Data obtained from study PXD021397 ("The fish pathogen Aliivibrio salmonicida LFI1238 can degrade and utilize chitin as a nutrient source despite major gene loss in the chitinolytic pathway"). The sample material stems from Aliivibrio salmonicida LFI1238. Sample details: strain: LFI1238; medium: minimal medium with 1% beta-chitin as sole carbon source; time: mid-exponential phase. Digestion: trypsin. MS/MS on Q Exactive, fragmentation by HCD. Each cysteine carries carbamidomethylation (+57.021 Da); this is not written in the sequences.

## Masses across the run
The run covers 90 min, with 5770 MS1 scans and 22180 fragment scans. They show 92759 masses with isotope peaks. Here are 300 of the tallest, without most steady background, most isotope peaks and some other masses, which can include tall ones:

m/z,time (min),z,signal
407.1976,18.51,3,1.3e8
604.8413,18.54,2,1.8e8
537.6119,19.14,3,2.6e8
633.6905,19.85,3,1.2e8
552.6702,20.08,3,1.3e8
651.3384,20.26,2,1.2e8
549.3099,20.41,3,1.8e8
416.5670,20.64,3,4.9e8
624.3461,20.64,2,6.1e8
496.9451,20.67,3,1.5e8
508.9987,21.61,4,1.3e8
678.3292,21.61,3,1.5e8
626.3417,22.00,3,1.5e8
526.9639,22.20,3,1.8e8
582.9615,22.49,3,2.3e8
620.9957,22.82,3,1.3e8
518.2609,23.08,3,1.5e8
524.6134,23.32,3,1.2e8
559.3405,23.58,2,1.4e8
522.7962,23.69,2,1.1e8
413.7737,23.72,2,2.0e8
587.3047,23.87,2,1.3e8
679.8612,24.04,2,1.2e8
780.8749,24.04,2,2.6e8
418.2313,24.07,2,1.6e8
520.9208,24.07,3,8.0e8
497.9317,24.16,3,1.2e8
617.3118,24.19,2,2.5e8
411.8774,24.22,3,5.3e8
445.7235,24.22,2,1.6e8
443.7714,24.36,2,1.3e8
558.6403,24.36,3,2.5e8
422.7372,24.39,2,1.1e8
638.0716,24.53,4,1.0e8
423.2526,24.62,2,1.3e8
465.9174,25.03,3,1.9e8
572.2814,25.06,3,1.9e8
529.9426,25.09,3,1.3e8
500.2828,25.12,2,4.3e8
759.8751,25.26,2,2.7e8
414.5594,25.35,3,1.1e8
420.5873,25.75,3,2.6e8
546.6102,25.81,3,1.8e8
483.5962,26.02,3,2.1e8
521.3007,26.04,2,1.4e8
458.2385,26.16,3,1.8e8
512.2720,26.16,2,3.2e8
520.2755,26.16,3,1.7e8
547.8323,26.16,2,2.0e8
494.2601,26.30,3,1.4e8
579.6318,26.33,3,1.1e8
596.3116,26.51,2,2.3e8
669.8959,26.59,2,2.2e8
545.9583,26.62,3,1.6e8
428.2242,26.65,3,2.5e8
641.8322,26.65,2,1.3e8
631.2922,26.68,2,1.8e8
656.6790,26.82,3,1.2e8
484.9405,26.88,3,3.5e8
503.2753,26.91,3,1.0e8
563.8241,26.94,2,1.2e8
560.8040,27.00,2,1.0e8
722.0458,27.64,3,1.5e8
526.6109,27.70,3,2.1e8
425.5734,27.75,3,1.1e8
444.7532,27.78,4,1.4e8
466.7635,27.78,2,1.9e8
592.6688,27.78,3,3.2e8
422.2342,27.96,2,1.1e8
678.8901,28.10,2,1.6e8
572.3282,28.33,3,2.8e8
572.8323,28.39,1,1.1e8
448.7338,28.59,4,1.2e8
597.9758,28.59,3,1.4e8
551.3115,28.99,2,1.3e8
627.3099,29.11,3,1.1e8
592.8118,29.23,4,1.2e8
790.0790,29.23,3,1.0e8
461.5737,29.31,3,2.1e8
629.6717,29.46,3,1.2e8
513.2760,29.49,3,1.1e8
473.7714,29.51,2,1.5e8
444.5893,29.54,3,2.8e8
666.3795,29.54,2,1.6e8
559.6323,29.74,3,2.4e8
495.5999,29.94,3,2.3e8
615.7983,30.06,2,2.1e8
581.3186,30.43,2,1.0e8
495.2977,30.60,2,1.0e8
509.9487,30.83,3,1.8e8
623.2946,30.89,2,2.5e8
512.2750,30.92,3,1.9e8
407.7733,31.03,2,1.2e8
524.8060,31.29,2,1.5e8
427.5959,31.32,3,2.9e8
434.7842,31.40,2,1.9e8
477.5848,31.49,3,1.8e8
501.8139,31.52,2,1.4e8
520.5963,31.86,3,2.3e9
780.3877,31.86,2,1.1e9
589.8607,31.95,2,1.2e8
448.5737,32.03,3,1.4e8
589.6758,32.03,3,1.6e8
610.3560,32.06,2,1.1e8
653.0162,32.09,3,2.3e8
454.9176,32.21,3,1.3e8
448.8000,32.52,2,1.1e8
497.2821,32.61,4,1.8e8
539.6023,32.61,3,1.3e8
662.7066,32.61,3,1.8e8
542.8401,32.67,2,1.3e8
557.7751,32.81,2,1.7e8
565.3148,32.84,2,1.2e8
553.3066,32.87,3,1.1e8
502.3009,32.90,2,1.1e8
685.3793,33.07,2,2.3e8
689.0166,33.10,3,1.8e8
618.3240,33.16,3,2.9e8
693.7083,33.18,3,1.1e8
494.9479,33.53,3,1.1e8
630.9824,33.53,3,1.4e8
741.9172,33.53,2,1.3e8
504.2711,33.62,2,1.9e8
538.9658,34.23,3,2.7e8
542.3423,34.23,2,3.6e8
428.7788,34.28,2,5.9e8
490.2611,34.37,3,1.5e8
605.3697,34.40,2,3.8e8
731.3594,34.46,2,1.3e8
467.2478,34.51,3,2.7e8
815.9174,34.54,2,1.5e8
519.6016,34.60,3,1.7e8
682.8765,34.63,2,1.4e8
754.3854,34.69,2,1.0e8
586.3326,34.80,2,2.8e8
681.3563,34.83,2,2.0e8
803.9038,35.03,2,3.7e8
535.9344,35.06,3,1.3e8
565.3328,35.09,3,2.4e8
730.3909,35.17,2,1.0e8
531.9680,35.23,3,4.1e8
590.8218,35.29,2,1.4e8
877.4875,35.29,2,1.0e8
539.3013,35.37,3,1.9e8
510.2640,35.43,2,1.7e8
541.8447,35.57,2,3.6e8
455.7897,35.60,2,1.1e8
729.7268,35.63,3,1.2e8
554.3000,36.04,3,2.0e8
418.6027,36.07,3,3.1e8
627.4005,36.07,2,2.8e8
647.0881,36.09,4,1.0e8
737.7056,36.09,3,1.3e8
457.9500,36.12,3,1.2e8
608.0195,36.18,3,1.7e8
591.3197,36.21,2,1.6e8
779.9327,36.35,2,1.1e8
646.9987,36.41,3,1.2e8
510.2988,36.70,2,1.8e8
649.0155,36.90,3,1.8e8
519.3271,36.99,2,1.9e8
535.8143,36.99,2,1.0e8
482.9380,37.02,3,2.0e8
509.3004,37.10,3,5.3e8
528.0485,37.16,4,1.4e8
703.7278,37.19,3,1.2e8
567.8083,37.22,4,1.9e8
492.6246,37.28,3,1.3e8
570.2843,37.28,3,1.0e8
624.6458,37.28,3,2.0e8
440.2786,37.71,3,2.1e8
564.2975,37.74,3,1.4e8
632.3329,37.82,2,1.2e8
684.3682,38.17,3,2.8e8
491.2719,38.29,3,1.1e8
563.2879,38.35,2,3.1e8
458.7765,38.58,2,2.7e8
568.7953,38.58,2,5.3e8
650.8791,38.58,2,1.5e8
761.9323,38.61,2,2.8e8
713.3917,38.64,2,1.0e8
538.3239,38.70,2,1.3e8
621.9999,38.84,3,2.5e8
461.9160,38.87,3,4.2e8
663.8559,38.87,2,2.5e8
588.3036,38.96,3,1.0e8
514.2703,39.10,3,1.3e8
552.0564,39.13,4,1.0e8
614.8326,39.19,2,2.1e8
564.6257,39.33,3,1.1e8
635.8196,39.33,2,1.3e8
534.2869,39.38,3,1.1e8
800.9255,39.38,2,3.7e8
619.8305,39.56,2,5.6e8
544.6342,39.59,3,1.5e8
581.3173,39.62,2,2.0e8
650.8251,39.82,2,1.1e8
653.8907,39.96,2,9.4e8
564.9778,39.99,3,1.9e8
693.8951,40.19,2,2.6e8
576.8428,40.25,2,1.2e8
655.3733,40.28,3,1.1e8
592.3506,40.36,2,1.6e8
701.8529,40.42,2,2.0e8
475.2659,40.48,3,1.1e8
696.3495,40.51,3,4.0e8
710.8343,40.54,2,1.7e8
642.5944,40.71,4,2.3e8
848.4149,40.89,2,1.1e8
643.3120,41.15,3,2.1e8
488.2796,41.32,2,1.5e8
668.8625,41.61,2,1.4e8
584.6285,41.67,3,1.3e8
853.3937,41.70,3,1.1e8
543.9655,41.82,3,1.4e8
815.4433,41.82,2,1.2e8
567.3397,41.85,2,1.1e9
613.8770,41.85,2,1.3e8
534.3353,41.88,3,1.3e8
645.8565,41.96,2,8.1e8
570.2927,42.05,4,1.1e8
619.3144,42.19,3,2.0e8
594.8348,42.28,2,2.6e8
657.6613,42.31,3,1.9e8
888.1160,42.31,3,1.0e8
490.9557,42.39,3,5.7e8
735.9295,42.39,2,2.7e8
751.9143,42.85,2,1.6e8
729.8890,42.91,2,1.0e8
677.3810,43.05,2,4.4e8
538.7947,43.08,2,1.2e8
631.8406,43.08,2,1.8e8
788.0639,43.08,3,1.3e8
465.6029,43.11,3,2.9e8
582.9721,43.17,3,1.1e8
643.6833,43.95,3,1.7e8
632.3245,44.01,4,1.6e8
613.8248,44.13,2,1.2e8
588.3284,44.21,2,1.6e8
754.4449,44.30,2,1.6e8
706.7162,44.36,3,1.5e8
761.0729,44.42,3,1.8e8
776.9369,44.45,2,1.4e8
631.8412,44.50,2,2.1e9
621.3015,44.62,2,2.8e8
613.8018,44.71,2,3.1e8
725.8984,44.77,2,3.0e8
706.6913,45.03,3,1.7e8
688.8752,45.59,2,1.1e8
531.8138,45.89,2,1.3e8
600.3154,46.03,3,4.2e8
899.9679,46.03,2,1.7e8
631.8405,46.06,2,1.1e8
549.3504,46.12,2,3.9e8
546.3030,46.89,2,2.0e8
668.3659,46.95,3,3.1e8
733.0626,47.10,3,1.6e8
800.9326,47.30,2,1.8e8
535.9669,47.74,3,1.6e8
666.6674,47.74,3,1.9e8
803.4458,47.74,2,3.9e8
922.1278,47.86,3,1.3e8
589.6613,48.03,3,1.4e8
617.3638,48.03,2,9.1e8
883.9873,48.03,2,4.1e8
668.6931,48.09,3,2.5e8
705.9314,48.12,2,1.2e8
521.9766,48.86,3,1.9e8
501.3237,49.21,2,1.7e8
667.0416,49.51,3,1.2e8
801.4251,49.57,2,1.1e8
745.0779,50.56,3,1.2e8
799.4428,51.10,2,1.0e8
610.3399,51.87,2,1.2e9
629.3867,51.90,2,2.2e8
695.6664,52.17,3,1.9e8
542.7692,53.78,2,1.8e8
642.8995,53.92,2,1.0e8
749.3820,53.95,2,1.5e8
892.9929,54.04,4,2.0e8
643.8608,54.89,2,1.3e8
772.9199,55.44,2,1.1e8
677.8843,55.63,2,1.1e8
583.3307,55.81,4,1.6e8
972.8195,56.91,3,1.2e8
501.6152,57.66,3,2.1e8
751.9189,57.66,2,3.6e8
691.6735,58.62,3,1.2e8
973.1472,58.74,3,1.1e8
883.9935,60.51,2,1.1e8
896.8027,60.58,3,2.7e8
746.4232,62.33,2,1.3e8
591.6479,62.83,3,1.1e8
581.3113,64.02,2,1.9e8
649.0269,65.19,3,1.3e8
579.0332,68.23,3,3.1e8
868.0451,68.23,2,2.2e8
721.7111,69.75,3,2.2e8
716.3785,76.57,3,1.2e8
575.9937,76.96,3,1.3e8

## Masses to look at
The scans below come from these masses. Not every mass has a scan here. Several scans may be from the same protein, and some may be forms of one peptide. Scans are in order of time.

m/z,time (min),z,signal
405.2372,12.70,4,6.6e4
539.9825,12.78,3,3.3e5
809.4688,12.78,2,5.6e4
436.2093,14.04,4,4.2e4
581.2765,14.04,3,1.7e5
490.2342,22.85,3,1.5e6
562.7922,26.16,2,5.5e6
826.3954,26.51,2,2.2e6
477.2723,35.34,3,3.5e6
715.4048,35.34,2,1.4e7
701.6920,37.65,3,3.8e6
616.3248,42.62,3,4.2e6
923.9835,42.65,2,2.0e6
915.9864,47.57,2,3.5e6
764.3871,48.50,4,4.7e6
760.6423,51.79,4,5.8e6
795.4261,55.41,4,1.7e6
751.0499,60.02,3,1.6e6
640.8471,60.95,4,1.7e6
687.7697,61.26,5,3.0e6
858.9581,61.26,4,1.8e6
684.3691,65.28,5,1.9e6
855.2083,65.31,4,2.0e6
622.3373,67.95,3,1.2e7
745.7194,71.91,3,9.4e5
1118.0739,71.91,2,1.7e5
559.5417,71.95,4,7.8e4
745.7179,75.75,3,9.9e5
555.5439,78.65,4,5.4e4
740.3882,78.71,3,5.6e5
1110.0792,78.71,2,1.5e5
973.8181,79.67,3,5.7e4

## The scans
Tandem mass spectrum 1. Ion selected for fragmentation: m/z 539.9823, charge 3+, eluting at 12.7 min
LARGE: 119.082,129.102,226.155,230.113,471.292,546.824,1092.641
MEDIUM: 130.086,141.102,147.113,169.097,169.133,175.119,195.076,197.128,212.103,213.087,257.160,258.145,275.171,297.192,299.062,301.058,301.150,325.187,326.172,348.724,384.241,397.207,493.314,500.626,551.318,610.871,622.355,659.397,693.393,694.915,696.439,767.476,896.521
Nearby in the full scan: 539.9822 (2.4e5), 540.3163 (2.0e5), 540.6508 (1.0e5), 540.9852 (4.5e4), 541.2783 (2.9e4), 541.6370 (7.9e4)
Peak assignments: 230.11 is b2; 129.10 is y1-H2O; 226.16 is int PK; 471.29 is y4; 1092.64 is y10; 546.82 is y10^2; 694.92 is y13^2; 622.36 is int PKPVEA; 301.15 is b3; 147.11 is y1; 696.44 is y6; 169.13 is int PV-CO; 130.09 is y1-NH3; 297.19 is int APK; 348.72 is y6^2; 197.13 is int PV; 169.10 is int AP; 141.10 is int AP-CO; 659.40 is y12^2; 258.15 is y2-NH3; 325.19 is int PVQ; 610.87 is y11^2; 896.52 is y8; 384.24 is y7^2; 397.21 is int PVEA; 767.48 is y7; 275.17 is y2; 326.17 is int PVE; 551.32 is int PKPVE; 212.10 is b2-H2O; 257.16 is y2-H2O; 213.09 is b2-NH3
Plausible peptides:
- TQAPKPVEAPKPVQK (near certain, 99%)
Source protein: Chemotaxis protein CheA (cheA, B6EJB7)

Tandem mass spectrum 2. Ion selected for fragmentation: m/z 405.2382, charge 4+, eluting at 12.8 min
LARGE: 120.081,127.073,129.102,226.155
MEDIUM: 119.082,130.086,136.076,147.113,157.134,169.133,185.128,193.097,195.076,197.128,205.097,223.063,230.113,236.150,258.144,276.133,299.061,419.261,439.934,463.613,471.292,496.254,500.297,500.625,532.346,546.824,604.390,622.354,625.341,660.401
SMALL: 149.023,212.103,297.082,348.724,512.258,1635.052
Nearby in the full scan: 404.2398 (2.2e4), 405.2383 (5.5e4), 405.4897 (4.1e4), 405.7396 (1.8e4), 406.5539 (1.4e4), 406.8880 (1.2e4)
The same neutral mass as scan 1, at another charge and at about the same time. Recurring here: that scan's b2, y1, y4, y6^2 and y10^2.
Peak assignments: 129.10 is y1-H2O; 546.82 is y10^2; 471.29 is y4; 147.11 is y1; 230.11 is b2; 439.93 is y12^3; 130.09 is y1-NH3; 258.14 is y2-NH3; 463.61 is y13^3; 236.15 is y4^2; 348.72 is y6^2; 212.10 is b2-H2O
Plausible peptides:
- TQAPKPVEAPKPVQK (very likely, 90%)
Source protein: Chemotaxis protein CheA (cheA, B6EJB7)

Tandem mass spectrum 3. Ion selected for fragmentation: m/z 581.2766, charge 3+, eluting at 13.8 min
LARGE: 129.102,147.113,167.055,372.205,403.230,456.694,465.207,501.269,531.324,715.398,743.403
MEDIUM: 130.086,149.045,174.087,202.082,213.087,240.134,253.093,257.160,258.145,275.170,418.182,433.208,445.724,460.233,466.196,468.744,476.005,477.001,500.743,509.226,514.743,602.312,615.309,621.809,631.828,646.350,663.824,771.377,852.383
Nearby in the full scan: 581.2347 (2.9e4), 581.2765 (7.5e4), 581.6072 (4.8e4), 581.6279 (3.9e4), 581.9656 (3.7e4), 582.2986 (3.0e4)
Peak assignments: 743.40 is y6; 531.32 is y4; 129.10 is y1-H2O; 372.21 is y6^2; 147.11 is y1; 258.15 is y2-H2O; 852.38 is b8; 202.08 is b2; 174.09 is a2; 646.35 is y5; 130.09 is y1-NH3; 213.09 is int PD; 631.83 is y11-CH4SO^2; 253.09 is int DH; 418.18 is b8-NH3^2; 663.82 is y11^2; 257.16 is y4-H2O^2; 445.72 is y7^2
Plausible peptides:
- NSVDHGIEM[Oxidation]PDVREK (near certain, 99%)
Source protein: Chemotaxis protein CheA (cheA, B6EJB7)

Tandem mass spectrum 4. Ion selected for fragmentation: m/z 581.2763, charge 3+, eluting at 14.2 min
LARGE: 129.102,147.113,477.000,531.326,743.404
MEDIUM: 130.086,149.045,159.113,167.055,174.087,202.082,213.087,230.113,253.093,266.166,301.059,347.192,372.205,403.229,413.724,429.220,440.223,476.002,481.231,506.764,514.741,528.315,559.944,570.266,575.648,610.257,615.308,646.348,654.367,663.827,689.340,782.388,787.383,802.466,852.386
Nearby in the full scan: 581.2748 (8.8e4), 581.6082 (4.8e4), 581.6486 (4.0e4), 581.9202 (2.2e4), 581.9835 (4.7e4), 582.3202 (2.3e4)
The same precursor as scan 3 and at about the same time. The peaks in common include that scan's b2, b8, y1, y4, y5, y6, y6^2 and y11^2.
Peak assignments: 531.33 is y4; 743.40 is y6; 129.10 is y1-H2O; 147.11 is y1; 372.21 is y6^2; 130.09 is y1-NH3; 852.39 is b8; 174.09 is a2; 202.08 is b2; 663.83 is y11^2; 253.09 is int DH; 646.35 is y5; 610.26 is b6; 559.94 is prec-CH4SO^3; 213.09 is int PD; 266.17 is y4^2; 481.23 is y12^3
Plausible peptides:
- NSVDHGIEM[Oxidation]PDVREK (near certain, 99%)
Source protein: Chemotaxis protein CheA (cheA, B6EJB7)

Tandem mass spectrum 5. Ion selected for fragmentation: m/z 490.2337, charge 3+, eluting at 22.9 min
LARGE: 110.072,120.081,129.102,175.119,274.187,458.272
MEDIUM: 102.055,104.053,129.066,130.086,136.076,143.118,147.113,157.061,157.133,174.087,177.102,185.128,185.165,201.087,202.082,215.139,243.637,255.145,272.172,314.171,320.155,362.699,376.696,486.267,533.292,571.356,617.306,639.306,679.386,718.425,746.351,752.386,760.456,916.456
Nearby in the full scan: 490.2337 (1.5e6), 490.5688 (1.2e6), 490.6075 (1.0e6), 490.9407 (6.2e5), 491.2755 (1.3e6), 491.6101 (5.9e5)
Peak assignments: 274.19 is y2; 175.12 is y1; 110.07 is imm. H; 486.27 is y4; 104.05 is imm. M; 243.64 is y4^2; 102.06 is imm. E; 202.08 is b2; 174.09 is a2; 916.46 is y8; 617.31 is y5; 746.35 is y6
Plausible peptides:
- NSVDHGIEMPDVR (near certain, 99%)
Source protein: Chemotaxis protein CheA (cheA, B6EJB7)
Likely co-fragmented peptide: M[Oxidation]HRPTLFISVPR [z=3] - 272.17 is y2; 458.27 is y4; 571.36 is y5; 639.31 is b5; 718.43 is y6; 752.39 is b6

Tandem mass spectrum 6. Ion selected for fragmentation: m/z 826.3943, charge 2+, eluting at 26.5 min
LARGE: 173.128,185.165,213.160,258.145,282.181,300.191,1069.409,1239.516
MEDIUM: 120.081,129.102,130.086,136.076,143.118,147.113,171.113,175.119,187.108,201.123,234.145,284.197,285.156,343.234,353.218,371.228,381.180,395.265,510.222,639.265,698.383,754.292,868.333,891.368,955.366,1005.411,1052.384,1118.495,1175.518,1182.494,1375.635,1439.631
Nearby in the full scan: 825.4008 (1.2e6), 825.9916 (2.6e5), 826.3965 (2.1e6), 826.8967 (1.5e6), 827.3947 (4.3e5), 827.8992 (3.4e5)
Peak assignments: 185.17 is a2; 213.16 is b2; 282.18 is b3-H2O; 300.19 is b3; 173.13 is int SL-CO; 1069.41 is y9; 258.15 is int SLG; 1239.52 is y11; 955.37 is y8; 129.10 is y1-H2O; 1175.52 is y11-CH4SO; 1005.41 is y9-CH4SO; 201.12 is int SL; 381.18 is y3; 891.37 is y8-CH4SO; 234.15 is y2; 371.23 is int SLGL; 147.11 is y1; 639.27 is y5; 143.12 is int LG-CO; 510.22 is y4; 868.33 is y7; 1439.63 is y13; 1375.64 is y13-CH4SO; 754.29 is y6; 171.11 is int LG; 1182.49 is y10; 187.11 is int VS; 1052.38 is y9-NH3; 395.27 is b4-H2O; 284.20 is int LGL; 130.09 is y1-NH3; 285.16 is int GLN; 1118.50 is y10-CH4SO
Plausible peptides:
- LVSLGLNSNDEEM[Oxidation]SK (near certain, 99%)
Source protein: Chemotaxis protein CheA (cheA, B6EJB7)

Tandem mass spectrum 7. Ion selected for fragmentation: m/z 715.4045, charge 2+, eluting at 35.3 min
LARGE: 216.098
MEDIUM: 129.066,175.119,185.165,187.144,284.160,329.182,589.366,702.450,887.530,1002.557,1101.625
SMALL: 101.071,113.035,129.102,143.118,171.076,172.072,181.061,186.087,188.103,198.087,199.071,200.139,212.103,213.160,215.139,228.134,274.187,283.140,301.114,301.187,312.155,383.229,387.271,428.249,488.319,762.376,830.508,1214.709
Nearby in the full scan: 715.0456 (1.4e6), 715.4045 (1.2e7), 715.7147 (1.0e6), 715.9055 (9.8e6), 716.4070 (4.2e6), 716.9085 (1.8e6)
Peak assignments: 216.10 is b2; 1002.56 is y9; 329.18 is b3; 1101.63 is y10; 887.53 is y8; 175.12 is y1; 702.45 is y6; 589.37 is y5; 187.14 is int LT-CO; 185.17 is int IV-CO; 199.07 is b2-NH3; 188.10 is a2; 488.32 is y4; 200.14 is int NI-CO; 301.19 is a3; 274.19 is y2; 1214.71 is y11; 198.09 is b2-H2O; 213.16 is int IV; 830.51 is y7; 228.13 is int NI; 387.27 is y3; 312.16 is b3-NH3; 186.09 is int GQ; 101.07 is imm. Q; 301.11 is int DGQ; 428.25 is b4; 215.14 is int LT
Plausible peptides:
- TNIVDGQLTTIVR (near certain, 99%)
Source protein: Chemotaxis protein CheA (cheA, B6EJB7)

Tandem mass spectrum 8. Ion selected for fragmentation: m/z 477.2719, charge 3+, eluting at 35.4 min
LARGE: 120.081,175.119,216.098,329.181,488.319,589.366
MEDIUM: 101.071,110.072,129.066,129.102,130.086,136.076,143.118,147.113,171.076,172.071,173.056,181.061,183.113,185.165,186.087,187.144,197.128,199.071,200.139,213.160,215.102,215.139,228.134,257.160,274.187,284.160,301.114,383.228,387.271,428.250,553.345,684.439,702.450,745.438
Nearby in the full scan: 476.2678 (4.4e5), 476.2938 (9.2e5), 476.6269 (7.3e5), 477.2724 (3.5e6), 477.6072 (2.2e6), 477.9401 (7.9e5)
The same neutral mass as scan 7, at another charge and at about the same time. The peaks in common include that scan's b3, b4, y1, y2, y3, y4, y5 and y6.
Peak assignments: 216.10 is b2; 589.37 is y5; 488.32 is y4; 175.12 is y1; 329.18 is b3; 387.27 is y3; 185.17 is int IV-CO; 702.45 is y6; 274.19 is y2; 101.07 is imm. Q; 257.16 is y2-NH3; 187.14 is int LT-CO; 200.14 is int NI-CO; 213.16 is int IV; 428.25 is b4; 301.11 is int DGQ; 228.13 is int NI; 215.14 is int LT; 684.44 is y6-H2O; 186.09 is int GQ; 197.13 is int LT-H2O; 199.07 is b2-NH3; 215.10 is int VD; 173.06 is int DG
Plausible peptides:
- TNIVDGQLTTIVR (near certain, 99%)
Source protein: Chemotaxis protein CheA (cheA, B6EJB7)

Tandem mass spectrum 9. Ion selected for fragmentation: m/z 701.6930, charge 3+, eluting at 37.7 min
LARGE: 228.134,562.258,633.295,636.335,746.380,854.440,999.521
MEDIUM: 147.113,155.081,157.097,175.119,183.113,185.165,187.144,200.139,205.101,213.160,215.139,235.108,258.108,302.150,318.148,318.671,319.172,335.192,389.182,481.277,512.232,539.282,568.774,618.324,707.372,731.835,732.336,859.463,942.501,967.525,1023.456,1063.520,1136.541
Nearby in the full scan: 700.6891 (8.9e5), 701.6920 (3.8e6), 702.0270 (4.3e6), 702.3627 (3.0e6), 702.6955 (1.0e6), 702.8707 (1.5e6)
Peak assignments: 636.34 is y6; 854.44 is y8; 228.13 is int NL; 707.37 is y7; 335.19 is y3; 215.14 is b2; 1023.46 is b8; 187.14 is a2; 967.53 is y9; 1136.54 is b9; 318.67 is y6^2; 302.15 is int PGF; 147.11 is y1; 618.32 is y6-H2O; 235.11 is int FS; 200.14 is int NL-CO; 512.23 is b8^2; 568.77 is b9^2; 155.08 is int PG; 539.28 is y5; 389.18 is int PGFS
Plausible peptides:
- LTNKECYNLIFAPGFSTK (near certain, 99%)
Source protein: Chemotaxis protein CheA (cheA, B6EJB7)

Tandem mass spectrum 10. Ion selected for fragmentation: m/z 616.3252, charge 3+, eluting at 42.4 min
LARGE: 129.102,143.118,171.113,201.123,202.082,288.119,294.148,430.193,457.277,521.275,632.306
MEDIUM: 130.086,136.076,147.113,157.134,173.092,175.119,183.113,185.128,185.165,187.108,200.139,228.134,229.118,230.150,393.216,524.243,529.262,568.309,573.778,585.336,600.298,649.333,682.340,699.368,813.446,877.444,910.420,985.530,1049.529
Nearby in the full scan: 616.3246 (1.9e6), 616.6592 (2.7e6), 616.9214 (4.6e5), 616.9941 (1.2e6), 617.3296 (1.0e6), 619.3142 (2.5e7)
Peak assignments: 143.12 is a2; 521.28 is y5; 294.15 is y2; 457.28 is y5-CH4SO; 129.10 is y1-H2O; 171.11 is b2; 201.12 is int VT; 202.08 is int SN; 288.12 is int TAD; 632.31 is y6-NH3; 430.19 is int SNLD; 228.13 is int NL; 649.33 is y6; 147.11 is y1; 393.22 is y3; 230.15 is a3; 877.44 is y8; 699.37 is b7; 600.30 is b6; 173.09 is int TA; 585.34 is y6-CH4SO; 200.14 is int NL-CO; 130.09 is y1-NH3; 682.34 is b7-NH3; 1049.53 is y10; 813.45 is y8-CH4SO; 229.12 is int LD; 183.11 is int VT-H2O; 187.11 is int VS; 985.53 is y10-CH4SO
Plausible peptides:
- AVSNLDVVTADIQGAVM[Oxidation]K (near certain, 99%)
Source protein: Chemotaxis protein CheA (cheA, B6EJB7)

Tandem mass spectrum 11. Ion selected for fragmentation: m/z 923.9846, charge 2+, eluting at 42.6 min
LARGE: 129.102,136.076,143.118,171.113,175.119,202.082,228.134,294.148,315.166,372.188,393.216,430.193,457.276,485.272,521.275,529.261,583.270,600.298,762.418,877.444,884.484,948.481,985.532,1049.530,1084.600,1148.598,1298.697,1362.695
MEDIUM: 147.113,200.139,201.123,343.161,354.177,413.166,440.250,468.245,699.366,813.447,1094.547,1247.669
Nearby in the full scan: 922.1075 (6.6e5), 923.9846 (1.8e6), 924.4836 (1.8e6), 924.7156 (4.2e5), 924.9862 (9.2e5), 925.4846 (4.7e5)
The same neutral mass as scan 10, in a different charge state and at about the same time. Shared peaks include scan 10's b6, b7, y1, y2, y3, y5, y8 and y10.
Peak assignments: 1049.53 is y10; 202.08 is int SN; 1148.60 is y11; 171.11 is b2; 985.53 is y10-CH4SO; 129.10 is y1-H2O; 143.12 is a2; 1084.60 is y11-CH4SO; 521.28 is y5; 430.19 is int SNLD; 457.28 is a5; 294.15 is y2; 228.13 is int NL; 315.17 is int SNL; 485.27 is b5; 948.48 is y9; 600.30 is b6; 1298.70 is y13-CH4SO; 877.44 is y8; 1362.70 is y13; 583.27 is b6-NH3; 762.42 is y7; 393.22 is y3; 372.19 is b4; 884.48 is y9-CH4SO; 354.18 is b4-H2O; 468.25 is b5-NH3; 699.37 is b7; 147.11 is y1; 1247.67 is y12; 343.16 is int NLD; 813.45 is y8-CH4SO; 201.12 is int VT; 200.14 is int NL-CO
Plausible peptides:
- AVSNLDVVTADIQGAVM[Oxidation]K (near certain, 99%)
Source protein: Chemotaxis protein CheA (cheA, B6EJB7)

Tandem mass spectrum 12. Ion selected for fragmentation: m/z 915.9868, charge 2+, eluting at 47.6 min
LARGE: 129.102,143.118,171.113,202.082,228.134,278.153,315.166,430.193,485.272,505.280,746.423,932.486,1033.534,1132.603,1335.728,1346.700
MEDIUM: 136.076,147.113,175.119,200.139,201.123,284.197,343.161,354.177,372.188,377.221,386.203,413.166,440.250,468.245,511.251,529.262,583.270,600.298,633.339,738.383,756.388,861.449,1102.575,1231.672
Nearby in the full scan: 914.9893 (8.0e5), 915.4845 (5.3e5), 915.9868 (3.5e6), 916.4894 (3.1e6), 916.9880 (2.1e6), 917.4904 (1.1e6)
Against scan 10, this peptide measures about 15.99 Da lighter. Shared peaks include scan 10's b2, b6 and y1. Shifted by that mass: that scan's y2 to 278.15, y3 to 377.22, y5 to 505.28, y6 to 633.34, y8 to 861.45.
Peak assignments: 1033.53 is y10; 1132.60 is y11; 202.08 is int SN; 171.11 is b2; 143.12 is a2; 505.28 is y5; 1346.70 is y13; 430.19 is int SNLD; 228.13 is int NL; 932.49 is y9; 746.42 is y7; 315.17 is int SNL; 129.10 is y1-H2O; 485.27 is b5; 278.15 is y2; 861.45 is y8; 1231.67 is y12; 600.30 is b6; 633.34 is y6; 147.11 is y1; 468.25 is b5-NH3; 377.22 is y3; 201.12 is int VT; 583.27 is b6-NH3; 354.18 is b4-H2O; 343.16 is int NLD; 372.19 is b4; 200.14 is int NL-CO
Plausible peptides:
- AVSNLDVVTADIQGAVMK (near certain, 99%)
Source protein: Chemotaxis protein CheA (cheA, B6EJB7)

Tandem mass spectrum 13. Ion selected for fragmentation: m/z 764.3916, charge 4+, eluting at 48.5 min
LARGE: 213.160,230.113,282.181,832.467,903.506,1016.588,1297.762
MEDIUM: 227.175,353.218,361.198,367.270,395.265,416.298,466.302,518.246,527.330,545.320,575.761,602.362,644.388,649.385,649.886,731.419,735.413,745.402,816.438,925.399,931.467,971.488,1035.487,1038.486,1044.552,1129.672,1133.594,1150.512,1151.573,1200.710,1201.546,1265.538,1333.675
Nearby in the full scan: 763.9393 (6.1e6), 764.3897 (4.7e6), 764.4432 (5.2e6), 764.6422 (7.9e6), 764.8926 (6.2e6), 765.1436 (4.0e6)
Peak assignments: 213.16 is b2; 1265.54 is y12; 416.30 is y3; 395.27 is b4-H2O; 1201.55 is y12-CH4SO; 466.30 is b5-H2O; 602.36 is y5; 1035.49 is y10; 518.25 is y10^2; 971.49 is y10-CH4SO; 575.76 is y11^2; 1150.51 is y11
Plausible peptides:
- VILSASQEGDHILLSIIDDGGGM[Oxidation]DADKLR (toss-up, 60%)
- anything else (toss-up, 40%)
Source protein: Chemotaxis protein CheA (cheA, B6EJB7), if the peptide is right
Likely co-fragmented peptide: TQPALLATSVALWR [z=2] - 230.11 is b2; 361.20 is y2; 545.32 is y4; 644.39 is y5; 731.42 is y6; 832.47 is y7; 903.51 is y8; 1016.59 is y9; 1129.67 is y10; 1200.71 is y11; 1297.76 is y12

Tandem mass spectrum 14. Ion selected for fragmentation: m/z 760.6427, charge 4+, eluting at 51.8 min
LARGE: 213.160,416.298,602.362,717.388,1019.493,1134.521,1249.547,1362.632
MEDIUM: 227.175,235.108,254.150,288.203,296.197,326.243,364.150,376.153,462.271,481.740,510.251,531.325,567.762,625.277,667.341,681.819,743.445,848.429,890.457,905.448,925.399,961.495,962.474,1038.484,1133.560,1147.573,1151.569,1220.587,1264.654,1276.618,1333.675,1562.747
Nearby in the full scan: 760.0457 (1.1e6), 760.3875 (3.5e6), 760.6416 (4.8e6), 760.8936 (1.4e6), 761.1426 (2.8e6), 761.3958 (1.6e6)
Peak assignments: 213.16 is b2; 1249.55 is y12; 1019.49 is y10; 416.30 is y3; 1134.52 is y11; 602.36 is y5; 1362.63 is y13; 717.39 is y6; 510.25 is y10^2; 905.45 is y8; 962.47 is y9; 567.76 is y11^2; 681.82 is y13^2; 625.28 is y12^2; 227.18 is int IL; 848.43 is y7; 1562.75 is y15; 481.74 is y9^2; 288.20 is y2; 531.33 is y4; 326.24 is b3
Plausible peptides:
- VILSASQEGDHILLSIIDDGGGMDADKLR selected as M+1 (near certain, 98%)
Source protein: Chemotaxis protein CheA (cheA, B6EJB7)

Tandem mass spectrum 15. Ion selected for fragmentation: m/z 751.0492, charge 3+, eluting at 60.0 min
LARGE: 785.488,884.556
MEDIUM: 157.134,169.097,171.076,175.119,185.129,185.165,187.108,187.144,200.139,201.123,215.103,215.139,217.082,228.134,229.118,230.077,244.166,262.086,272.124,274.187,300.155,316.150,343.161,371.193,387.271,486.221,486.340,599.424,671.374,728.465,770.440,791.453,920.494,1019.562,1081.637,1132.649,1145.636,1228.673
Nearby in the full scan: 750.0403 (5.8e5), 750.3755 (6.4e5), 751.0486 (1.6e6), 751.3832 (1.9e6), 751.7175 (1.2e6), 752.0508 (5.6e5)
Peak assignments: 785.49 is y7; 884.56 is y8; 215.10 is b2; 300.16 is int GEL; 175.12 is y1; 387.27 is y3; 599.42 is y5; 486.34 is y4; 262.09 is int M[Oxidation]N; 187.11 is a2; 274.19 is y2; 728.47 is y6; 316.15 is b3; 217.08 is int DT; 1081.64 is y10-CH4SO; 200.14 is int NI-CO; 201.12 is int LD-CO; 1145.64 is y10; 343.16 is int LDN; 229.12 is int LD; 215.14 is int TL; 486.22 is b5-H2O; 230.08 is int DN; 1228.67 is y11-CH4SO; 228.13 is int NI; 187.14 is int TL-CO
Plausible peptides:
- VDTSTLDNIM[Oxidation]NM[Oxidation]VGELVLVR (near certain, 99%)
Source protein: Chemotaxis protein CheA (cheA, B6EJB7)

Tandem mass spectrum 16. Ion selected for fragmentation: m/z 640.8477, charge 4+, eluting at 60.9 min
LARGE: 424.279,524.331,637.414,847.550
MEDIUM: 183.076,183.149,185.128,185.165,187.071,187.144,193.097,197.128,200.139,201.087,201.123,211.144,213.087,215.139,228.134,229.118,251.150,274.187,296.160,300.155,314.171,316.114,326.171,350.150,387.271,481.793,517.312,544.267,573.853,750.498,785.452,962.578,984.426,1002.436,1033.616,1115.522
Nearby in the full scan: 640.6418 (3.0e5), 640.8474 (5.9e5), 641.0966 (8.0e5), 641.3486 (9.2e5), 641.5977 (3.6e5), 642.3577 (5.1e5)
Peak assignments: 847.55 is y7; 424.28 is y7^2; 524.33 is y4; 637.41 is y5; 187.07 is b2; 962.58 is y8; 1033.62 is y9; 300.16 is int VEA; 201.09 is int EA; 211.14 is int PL; 183.15 is int PL-CO; 1115.52 is b10; 201.12 is int DL-CO; 185.13 is int AL; 229.12 is int DL; 1002.44 is b9; 387.27 is y3; 517.31 is y9^2; 750.50 is y6; 481.79 is y8^2; 296.16 is int EAL-H2O; 314.17 is int EAL; 274.19 is y2; 326.17 is int DPL; 213.09 is int DP; 251.15 is int IH; 228.13 is int NL; 316.11 is b3; 573.85 is y10^2; 200.14 is int NL-CO; 183.08 is int EA-H2O; 984.43 is b9-H2O
Plausible peptides:
- GEETDLDKNLVEALADPLIHLVR (near certain, 99%)
Source protein: Chemotaxis protein CheA (cheA, B6EJB7)

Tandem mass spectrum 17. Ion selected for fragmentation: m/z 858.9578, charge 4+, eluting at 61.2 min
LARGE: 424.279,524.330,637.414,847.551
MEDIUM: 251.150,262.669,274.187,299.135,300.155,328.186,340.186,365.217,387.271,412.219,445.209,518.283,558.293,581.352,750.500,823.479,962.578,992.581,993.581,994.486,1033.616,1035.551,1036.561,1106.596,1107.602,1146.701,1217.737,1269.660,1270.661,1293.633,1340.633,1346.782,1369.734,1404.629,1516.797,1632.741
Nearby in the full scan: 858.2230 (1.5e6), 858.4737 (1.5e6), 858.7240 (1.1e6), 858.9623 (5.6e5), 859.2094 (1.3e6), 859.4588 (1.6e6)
Compared with scan 16, this peptide measures about 872.44 Da heavier. The peaks in common include scan 16's y3, y4, y5, y6, y7, y7^2, y8 and y9.
Peak assignments: 847.55 is y7; 424.28 is y7^2; 524.33 is y4; 637.41 is y5; 1033.62 is y9; 962.58 is y8; 328.19 is b3; 387.27 is y3; 750.50 is y6; 1404.63 is b12; 1106.60 is y29^3; 994.49 is b17^2; 1632.74 is b14; 251.15 is int IH; 300.16 is int VEA; 1346.78 is y12; 1293.63 is b23^2; 262.67 is y4^2; 1146.70 is y10; 1340.63 is b12-CH4SO; 1217.74 is y11; 274.19 is y2
Plausible peptides:
- DIVLEM[Oxidation]RGEETDLDKNLVEALADPLIHLVR (near certain, 99%)
Source protein: Chemotaxis protein CheA (cheA, B6EJB7)

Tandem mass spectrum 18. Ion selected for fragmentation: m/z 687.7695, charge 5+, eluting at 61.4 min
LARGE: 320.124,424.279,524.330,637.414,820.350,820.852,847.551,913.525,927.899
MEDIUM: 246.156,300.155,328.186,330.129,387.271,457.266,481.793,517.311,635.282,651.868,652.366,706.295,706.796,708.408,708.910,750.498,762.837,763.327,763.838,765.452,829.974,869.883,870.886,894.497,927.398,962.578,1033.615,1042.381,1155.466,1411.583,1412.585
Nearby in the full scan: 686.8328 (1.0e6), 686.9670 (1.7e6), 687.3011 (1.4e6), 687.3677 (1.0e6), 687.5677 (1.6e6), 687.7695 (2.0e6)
Peak assignments: 847.55 is y7; 424.28 is y7^2; 524.33 is y4; 637.41 is y5; 962.58 is y8; 328.19 is b3; 1033.62 is y9; 300.16 is int VEA; 387.27 is y3; 517.31 is y9^2; 750.50 is y6; 481.79 is y8^2
Plausible peptides:
- DIVLEM[Oxidation]RGEETDLDKNLVEALADPLIHLVR selected as M+2 (very likely, 85%)
- anything else (long shot, 15%)
Source protein: Chemotaxis protein CheA (cheA, B6EJB7)

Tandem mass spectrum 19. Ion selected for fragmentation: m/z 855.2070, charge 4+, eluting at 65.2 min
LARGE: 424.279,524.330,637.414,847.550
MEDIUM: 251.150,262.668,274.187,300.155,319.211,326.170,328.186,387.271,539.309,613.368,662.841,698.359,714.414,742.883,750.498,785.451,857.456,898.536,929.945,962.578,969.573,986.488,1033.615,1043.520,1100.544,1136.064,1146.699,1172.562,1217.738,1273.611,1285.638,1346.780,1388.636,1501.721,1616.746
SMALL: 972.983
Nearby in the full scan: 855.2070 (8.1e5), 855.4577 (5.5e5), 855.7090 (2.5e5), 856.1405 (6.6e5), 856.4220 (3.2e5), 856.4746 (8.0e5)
Peak assignments: 847.55 is y7; 424.28 is y7^2; 524.33 is y4; 637.41 is y5; 1033.62 is y9; 962.58 is y8; 1388.64 is b12; 328.19 is b3; 1616.75 is b14; 387.27 is y3; 750.50 is y6; 1285.64 is b23^2; 986.49 is b17^2; 1501.72 is b13; 1172.56 is b10; 300.16 is int VEA; 262.67 is y4^2; 929.95 is b16^2; 1346.78 is y12; 1146.70 is y10; 1273.61 is b11; 1217.74 is y11; 1043.52 is b9; 274.19 is y2; 1136.06 is b20^2; 857.46 is b7; 251.15 is int IH; 319.21 is y5^2; 1100.54 is b19^2; 326.17 is int DPL
Plausible peptides:
- DIVLEMRGEETDLDKNLVEALADPLIHLVR selected as M+1 (near certain, 99%)
Source protein: Chemotaxis protein CheA (cheA, B6EJB7)

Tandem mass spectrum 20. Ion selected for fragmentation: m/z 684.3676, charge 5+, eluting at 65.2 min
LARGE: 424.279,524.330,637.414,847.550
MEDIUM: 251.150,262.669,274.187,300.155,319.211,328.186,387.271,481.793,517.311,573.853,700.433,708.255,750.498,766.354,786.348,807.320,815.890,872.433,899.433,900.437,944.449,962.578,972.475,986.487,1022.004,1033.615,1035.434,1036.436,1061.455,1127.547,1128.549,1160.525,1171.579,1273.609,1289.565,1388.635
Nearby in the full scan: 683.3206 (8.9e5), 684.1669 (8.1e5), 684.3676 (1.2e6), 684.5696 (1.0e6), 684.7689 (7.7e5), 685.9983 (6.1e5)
Peak assignments: 847.55 is y7; 424.28 is y7^2; 524.33 is y4; 637.41 is y5; 962.58 is y8; 1033.62 is y9; 328.19 is b3; 387.27 is y3; 750.50 is y6; 300.16 is int VEA; 1388.64 is b12; 262.67 is y4^2; 517.31 is y9^2; 481.79 is y8^2; 986.49 is b17^2; 274.19 is y2; 319.21 is y5^2; 1273.61 is b11; 251.15 is int IH; 573.85 is y10^2; 1127.55 is b20-NH3^2
Plausible peptides:
- DIVLEMRGEETDLDKNLVEALADPLIHLVR selected as M+1 (very likely, 90%)
Source protein: Chemotaxis protein CheA (cheA, B6EJB7)

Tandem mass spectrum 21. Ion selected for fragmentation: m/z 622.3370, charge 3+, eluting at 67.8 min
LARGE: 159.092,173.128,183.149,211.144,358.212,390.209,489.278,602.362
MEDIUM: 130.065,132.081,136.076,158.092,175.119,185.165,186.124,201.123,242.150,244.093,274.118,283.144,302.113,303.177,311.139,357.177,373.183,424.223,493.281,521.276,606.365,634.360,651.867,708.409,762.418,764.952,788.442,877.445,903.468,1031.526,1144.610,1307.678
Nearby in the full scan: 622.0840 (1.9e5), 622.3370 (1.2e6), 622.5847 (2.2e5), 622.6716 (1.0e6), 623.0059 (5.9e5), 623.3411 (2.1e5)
Peak assignments: 489.28 is y5; 173.13 is a2; 390.21 is y4; 159.09 is imm. W; 602.36 is y6; 211.14 is int IP; 183.15 is int IP-CO; 358.21 is int PLF; 175.12 is y1; 303.18 is y3; 903.47 is y8; 788.44 is y7; 521.28 is int PLFY; 634.36 is int PLFYL; 201.12 is b2; 1031.53 is y9; 136.08 is imm. Y; 373.18 is y4-NH3; 283.14 is int FY-CO; 311.14 is int FY; 244.09 is int QD; 302.11 is int DW; 158.09 is y1-NH3; 274.12 is int DW-CO; 762.42 is int PLFYLQ; 1144.61 is y10; 1307.68 is y11; 242.15 is int LQ; 357.18 is int LQD; 424.22 is int LFY
Plausible peptides:
- SIPLFYLQDWLVSGAR (near certain, 99%)
Source protein: Chemotaxis protein CheA (cheA, B6EJB7)

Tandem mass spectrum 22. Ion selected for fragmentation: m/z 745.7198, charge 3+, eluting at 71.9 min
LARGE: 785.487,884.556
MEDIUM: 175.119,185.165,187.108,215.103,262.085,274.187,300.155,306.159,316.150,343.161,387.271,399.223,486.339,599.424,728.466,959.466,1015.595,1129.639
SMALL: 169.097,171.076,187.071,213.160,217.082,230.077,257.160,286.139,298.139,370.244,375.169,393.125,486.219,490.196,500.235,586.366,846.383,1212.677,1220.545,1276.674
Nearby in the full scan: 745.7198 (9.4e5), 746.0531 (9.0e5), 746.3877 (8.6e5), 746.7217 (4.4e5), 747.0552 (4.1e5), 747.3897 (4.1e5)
Relative to scan 15, the neutral mass is about 15.99 Da lighter. Recurring here: that scan's y1, y2, y3, y4, y5, y6, y7 and y8. Shifted by that mass: that scan's y10 to 1129.64.
Peak assignments: 785.49 is y7; 884.56 is y8; 175.12 is y1; 599.42 is y5; 486.34 is y4; 387.27 is y3; 215.10 is b2; 1129.64 is y10; 262.09 is int M[Oxidation]N; 728.47 is y6; 274.19 is y2; 187.11 is a2; 316.15 is b3; 300.16 is int GEL; 959.47 is b9; 343.16 is int LDN; 399.22 is int VGEL; 1015.60 is y9; 185.17 is int LV-CO; 375.17 is int NIM[Oxidation]; 213.16 is int LV; 846.38 is b8; 1220.55 is b11; 217.08 is int DT; 370.24 is y3-NH3; 486.22 is b5-H2O; 230.08 is int DN; 187.07 is int GE; 1212.68 is y11-CH4SO; 286.14 is int VGE; 257.16 is y2-NH3; 298.14 is b3-H2O; 490.20 is int DNIM[Oxidation]; 1276.67 is y11; 393.13 is int M[Oxidation]NM
Plausible peptides:
- VDTSTLDNIM[Oxidation]NMVGELVLVR (near certain, 99%)
Source protein: Chemotaxis protein CheA (cheA, B6EJB7)

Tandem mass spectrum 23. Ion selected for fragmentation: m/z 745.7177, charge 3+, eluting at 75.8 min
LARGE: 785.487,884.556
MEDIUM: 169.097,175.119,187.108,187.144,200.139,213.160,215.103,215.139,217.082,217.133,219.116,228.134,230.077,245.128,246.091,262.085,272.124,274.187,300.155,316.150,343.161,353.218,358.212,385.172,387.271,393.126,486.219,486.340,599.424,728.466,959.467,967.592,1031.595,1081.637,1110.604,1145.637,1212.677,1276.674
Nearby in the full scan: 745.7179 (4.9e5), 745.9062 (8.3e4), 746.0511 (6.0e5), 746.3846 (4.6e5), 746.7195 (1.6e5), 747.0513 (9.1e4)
Same precursor as scan 22, but 4 min later. A modification may sit on another residue here, which would move the fragments between the two sites. The peaks in common include scan 22's y2, y3, y4, y5, y6, y7, y8 and y11.
Peak assignments: 785.49 is y7; 884.56 is y8; 175.12 is y1; 387.27 is y3; 599.42 is y5; 215.10 is b2; 486.34 is y4; 728.47 is y6; 262.09 is int NM[Oxidation]; 1081.64 is y10-CH4SO; 343.16 is int LDN; 274.19 is y2; 1145.64 is y10; 187.11 is a2; 230.08 is int DN; 959.47 is b9; 1212.68 is y11-CH4SO; 316.15 is b3; 393.13 is int MNM[Oxidation]; 217.08 is int DT; 213.16 is int LV; 1276.67 is y11; 215.14 is int TL; 486.22 is b5-H2O; 200.14 is int NI-CO; 300.16 is int GEL; 187.14 is int TL-CO; 967.59 is y9-CH4SO; 1031.60 is y9; 246.09 is int MN; 385.17 is b4-H2O; 228.13 is int NI
Plausible peptides:
- VDTSTLDNIMNM[Oxidation]VGELVLVR (near certain, 98%)
Source protein: Chemotaxis protein CheA (cheA, B6EJB7)

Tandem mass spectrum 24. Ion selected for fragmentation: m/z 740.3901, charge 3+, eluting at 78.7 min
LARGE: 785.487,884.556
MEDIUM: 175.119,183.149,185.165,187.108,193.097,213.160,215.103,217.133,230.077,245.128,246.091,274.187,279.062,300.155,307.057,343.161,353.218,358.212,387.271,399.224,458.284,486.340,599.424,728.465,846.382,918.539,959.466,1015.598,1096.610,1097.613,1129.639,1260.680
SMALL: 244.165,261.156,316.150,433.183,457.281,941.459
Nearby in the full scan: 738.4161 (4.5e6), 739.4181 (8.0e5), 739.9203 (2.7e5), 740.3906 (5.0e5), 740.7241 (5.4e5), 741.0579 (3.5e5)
Against scan 23, this peptide measures about 15.98 Da lighter. Recurring here: scan 23's y1, y2, y3, y4, y5, y6, y7 and y8. Moved by the same mass: that scan's y9 to 1015.60, y10 to 1129.64, y11 to 1260.68.
Peak assignments: 785.49 is y7; 884.56 is y8; 175.12 is y1; 599.42 is y5; 486.34 is y4; 387.27 is y3; 1129.64 is y10; 246.09 is int MN; 274.19 is y2; 959.47 is b9; 215.10 is b2; 728.47 is y6; 1015.60 is y9; 300.16 is int GEL; 1260.68 is y11; 213.16 is int LV; 846.38 is b8; 343.16 is int LDN; 187.11 is a2; 399.22 is int VGEL; 230.08 is int DN; 185.17 is int LV-CO; 316.15 is b3; 941.46 is b9-H2O
Plausible peptides:
- VDTSTLDNIMNMVGELVLVR (very likely, 90%)
Source protein: Chemotaxis protein CheA (cheA, B6EJB7)

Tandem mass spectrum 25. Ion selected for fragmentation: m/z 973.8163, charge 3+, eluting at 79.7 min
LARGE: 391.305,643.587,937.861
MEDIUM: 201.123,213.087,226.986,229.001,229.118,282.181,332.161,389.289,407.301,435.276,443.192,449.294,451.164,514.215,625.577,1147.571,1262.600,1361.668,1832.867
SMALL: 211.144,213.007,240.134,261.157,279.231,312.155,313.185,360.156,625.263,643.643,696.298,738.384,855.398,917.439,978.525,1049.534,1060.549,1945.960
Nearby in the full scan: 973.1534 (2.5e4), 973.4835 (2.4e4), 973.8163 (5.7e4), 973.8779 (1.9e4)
Peak assignments: no assignments
Plausible peptides: unassigned

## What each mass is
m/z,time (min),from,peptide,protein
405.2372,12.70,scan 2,TQAPKPVEAPKPVQK,cheA
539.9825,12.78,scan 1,TQAPKPVEAPKPVQK,cheA
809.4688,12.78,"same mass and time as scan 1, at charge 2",TQAPKPVEAPKPVQK,cheA
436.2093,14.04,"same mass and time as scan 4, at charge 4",NSVDHGIEM[Oxidation]PDVREK,cheA
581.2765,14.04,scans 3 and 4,NSVDHGIEM[Oxidation]PDVREK,cheA
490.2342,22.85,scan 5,NSVDHGIEMPDVR,cheA
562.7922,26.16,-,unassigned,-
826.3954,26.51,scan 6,LVSLGLNSNDEEM[Oxidation]SK,cheA
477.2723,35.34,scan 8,TNIVDGQLTTIVR,cheA
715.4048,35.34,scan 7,TNIVDGQLTTIVR,cheA
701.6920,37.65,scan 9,LTNKECYNLIFAPGFSTK,cheA
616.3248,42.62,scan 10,AVSNLDVVTADIQGAVM[Oxidation]K,cheA
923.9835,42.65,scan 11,AVSNLDVVTADIQGAVM[Oxidation]K,cheA
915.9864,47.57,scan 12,AVSNLDVVTADIQGAVMK,cheA
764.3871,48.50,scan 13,VILSASQEGDHILLSIIDDGGGM[Oxidation]DADKLR (uncertain),"cheA, if the peptide is right"
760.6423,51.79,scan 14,VILSASQEGDHILLSIIDDGGGMDADKLR selected as M+1,cheA
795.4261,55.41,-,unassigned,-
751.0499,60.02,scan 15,VDTSTLDNIM[Oxidation]NM[Oxidation]VGELVLVR,cheA
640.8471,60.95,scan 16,GEETDLDKNLVEALADPLIHLVR,cheA
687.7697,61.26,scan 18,DIVLEM[Oxidation]RGEETDLDKNLVEALADPLIHLVR selected as M+2,cheA
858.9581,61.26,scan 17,DIVLEM[Oxidation]RGEETDLDKNLVEALADPLIHLVR,cheA
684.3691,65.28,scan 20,DIVLEMRGEETDLDKNLVEALADPLIHLVR selected as M+1,cheA
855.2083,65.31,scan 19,DIVLEMRGEETDLDKNLVEALADPLIHLVR selected as M+1,cheA
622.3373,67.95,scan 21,SIPLFYLQDWLVSGAR,cheA
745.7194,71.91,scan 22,VDTSTLDNIM[Oxidation]NMVGELVLVR,cheA
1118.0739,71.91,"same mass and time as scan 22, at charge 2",VDTSTLDNIM[Oxidation]NMVGELVLVR,cheA
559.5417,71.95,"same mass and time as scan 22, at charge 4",VDTSTLDNIM[Oxidation]NMVGELVLVR,cheA
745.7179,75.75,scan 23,VDTSTLDNIMNM[Oxidation]VGELVLVR,cheA
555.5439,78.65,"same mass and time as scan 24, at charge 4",VDTSTLDNIMNMVGELVLVR,cheA
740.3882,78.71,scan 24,VDTSTLDNIMNMVGELVLVR,cheA
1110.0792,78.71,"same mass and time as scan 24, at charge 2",VDTSTLDNIMNMVGELVLVR,cheA
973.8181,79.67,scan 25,unassigned,-

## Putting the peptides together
- Scans 1, 2, 3, 4, 5, 6, 7, 8, 9, 10, 11, 12, 14, 15, 16, 17, 18, 19, 20, 21, 22, 23 and 24: 12 peptides of Chemotaxis protein CheA (cheA, B6EJB7). These scans cover residues 310-324, 340-359, 362-394, 421-465, 474-502, 519-536, 616-628 and 631-646 of its 723 residues. Scan 13 may belong here too.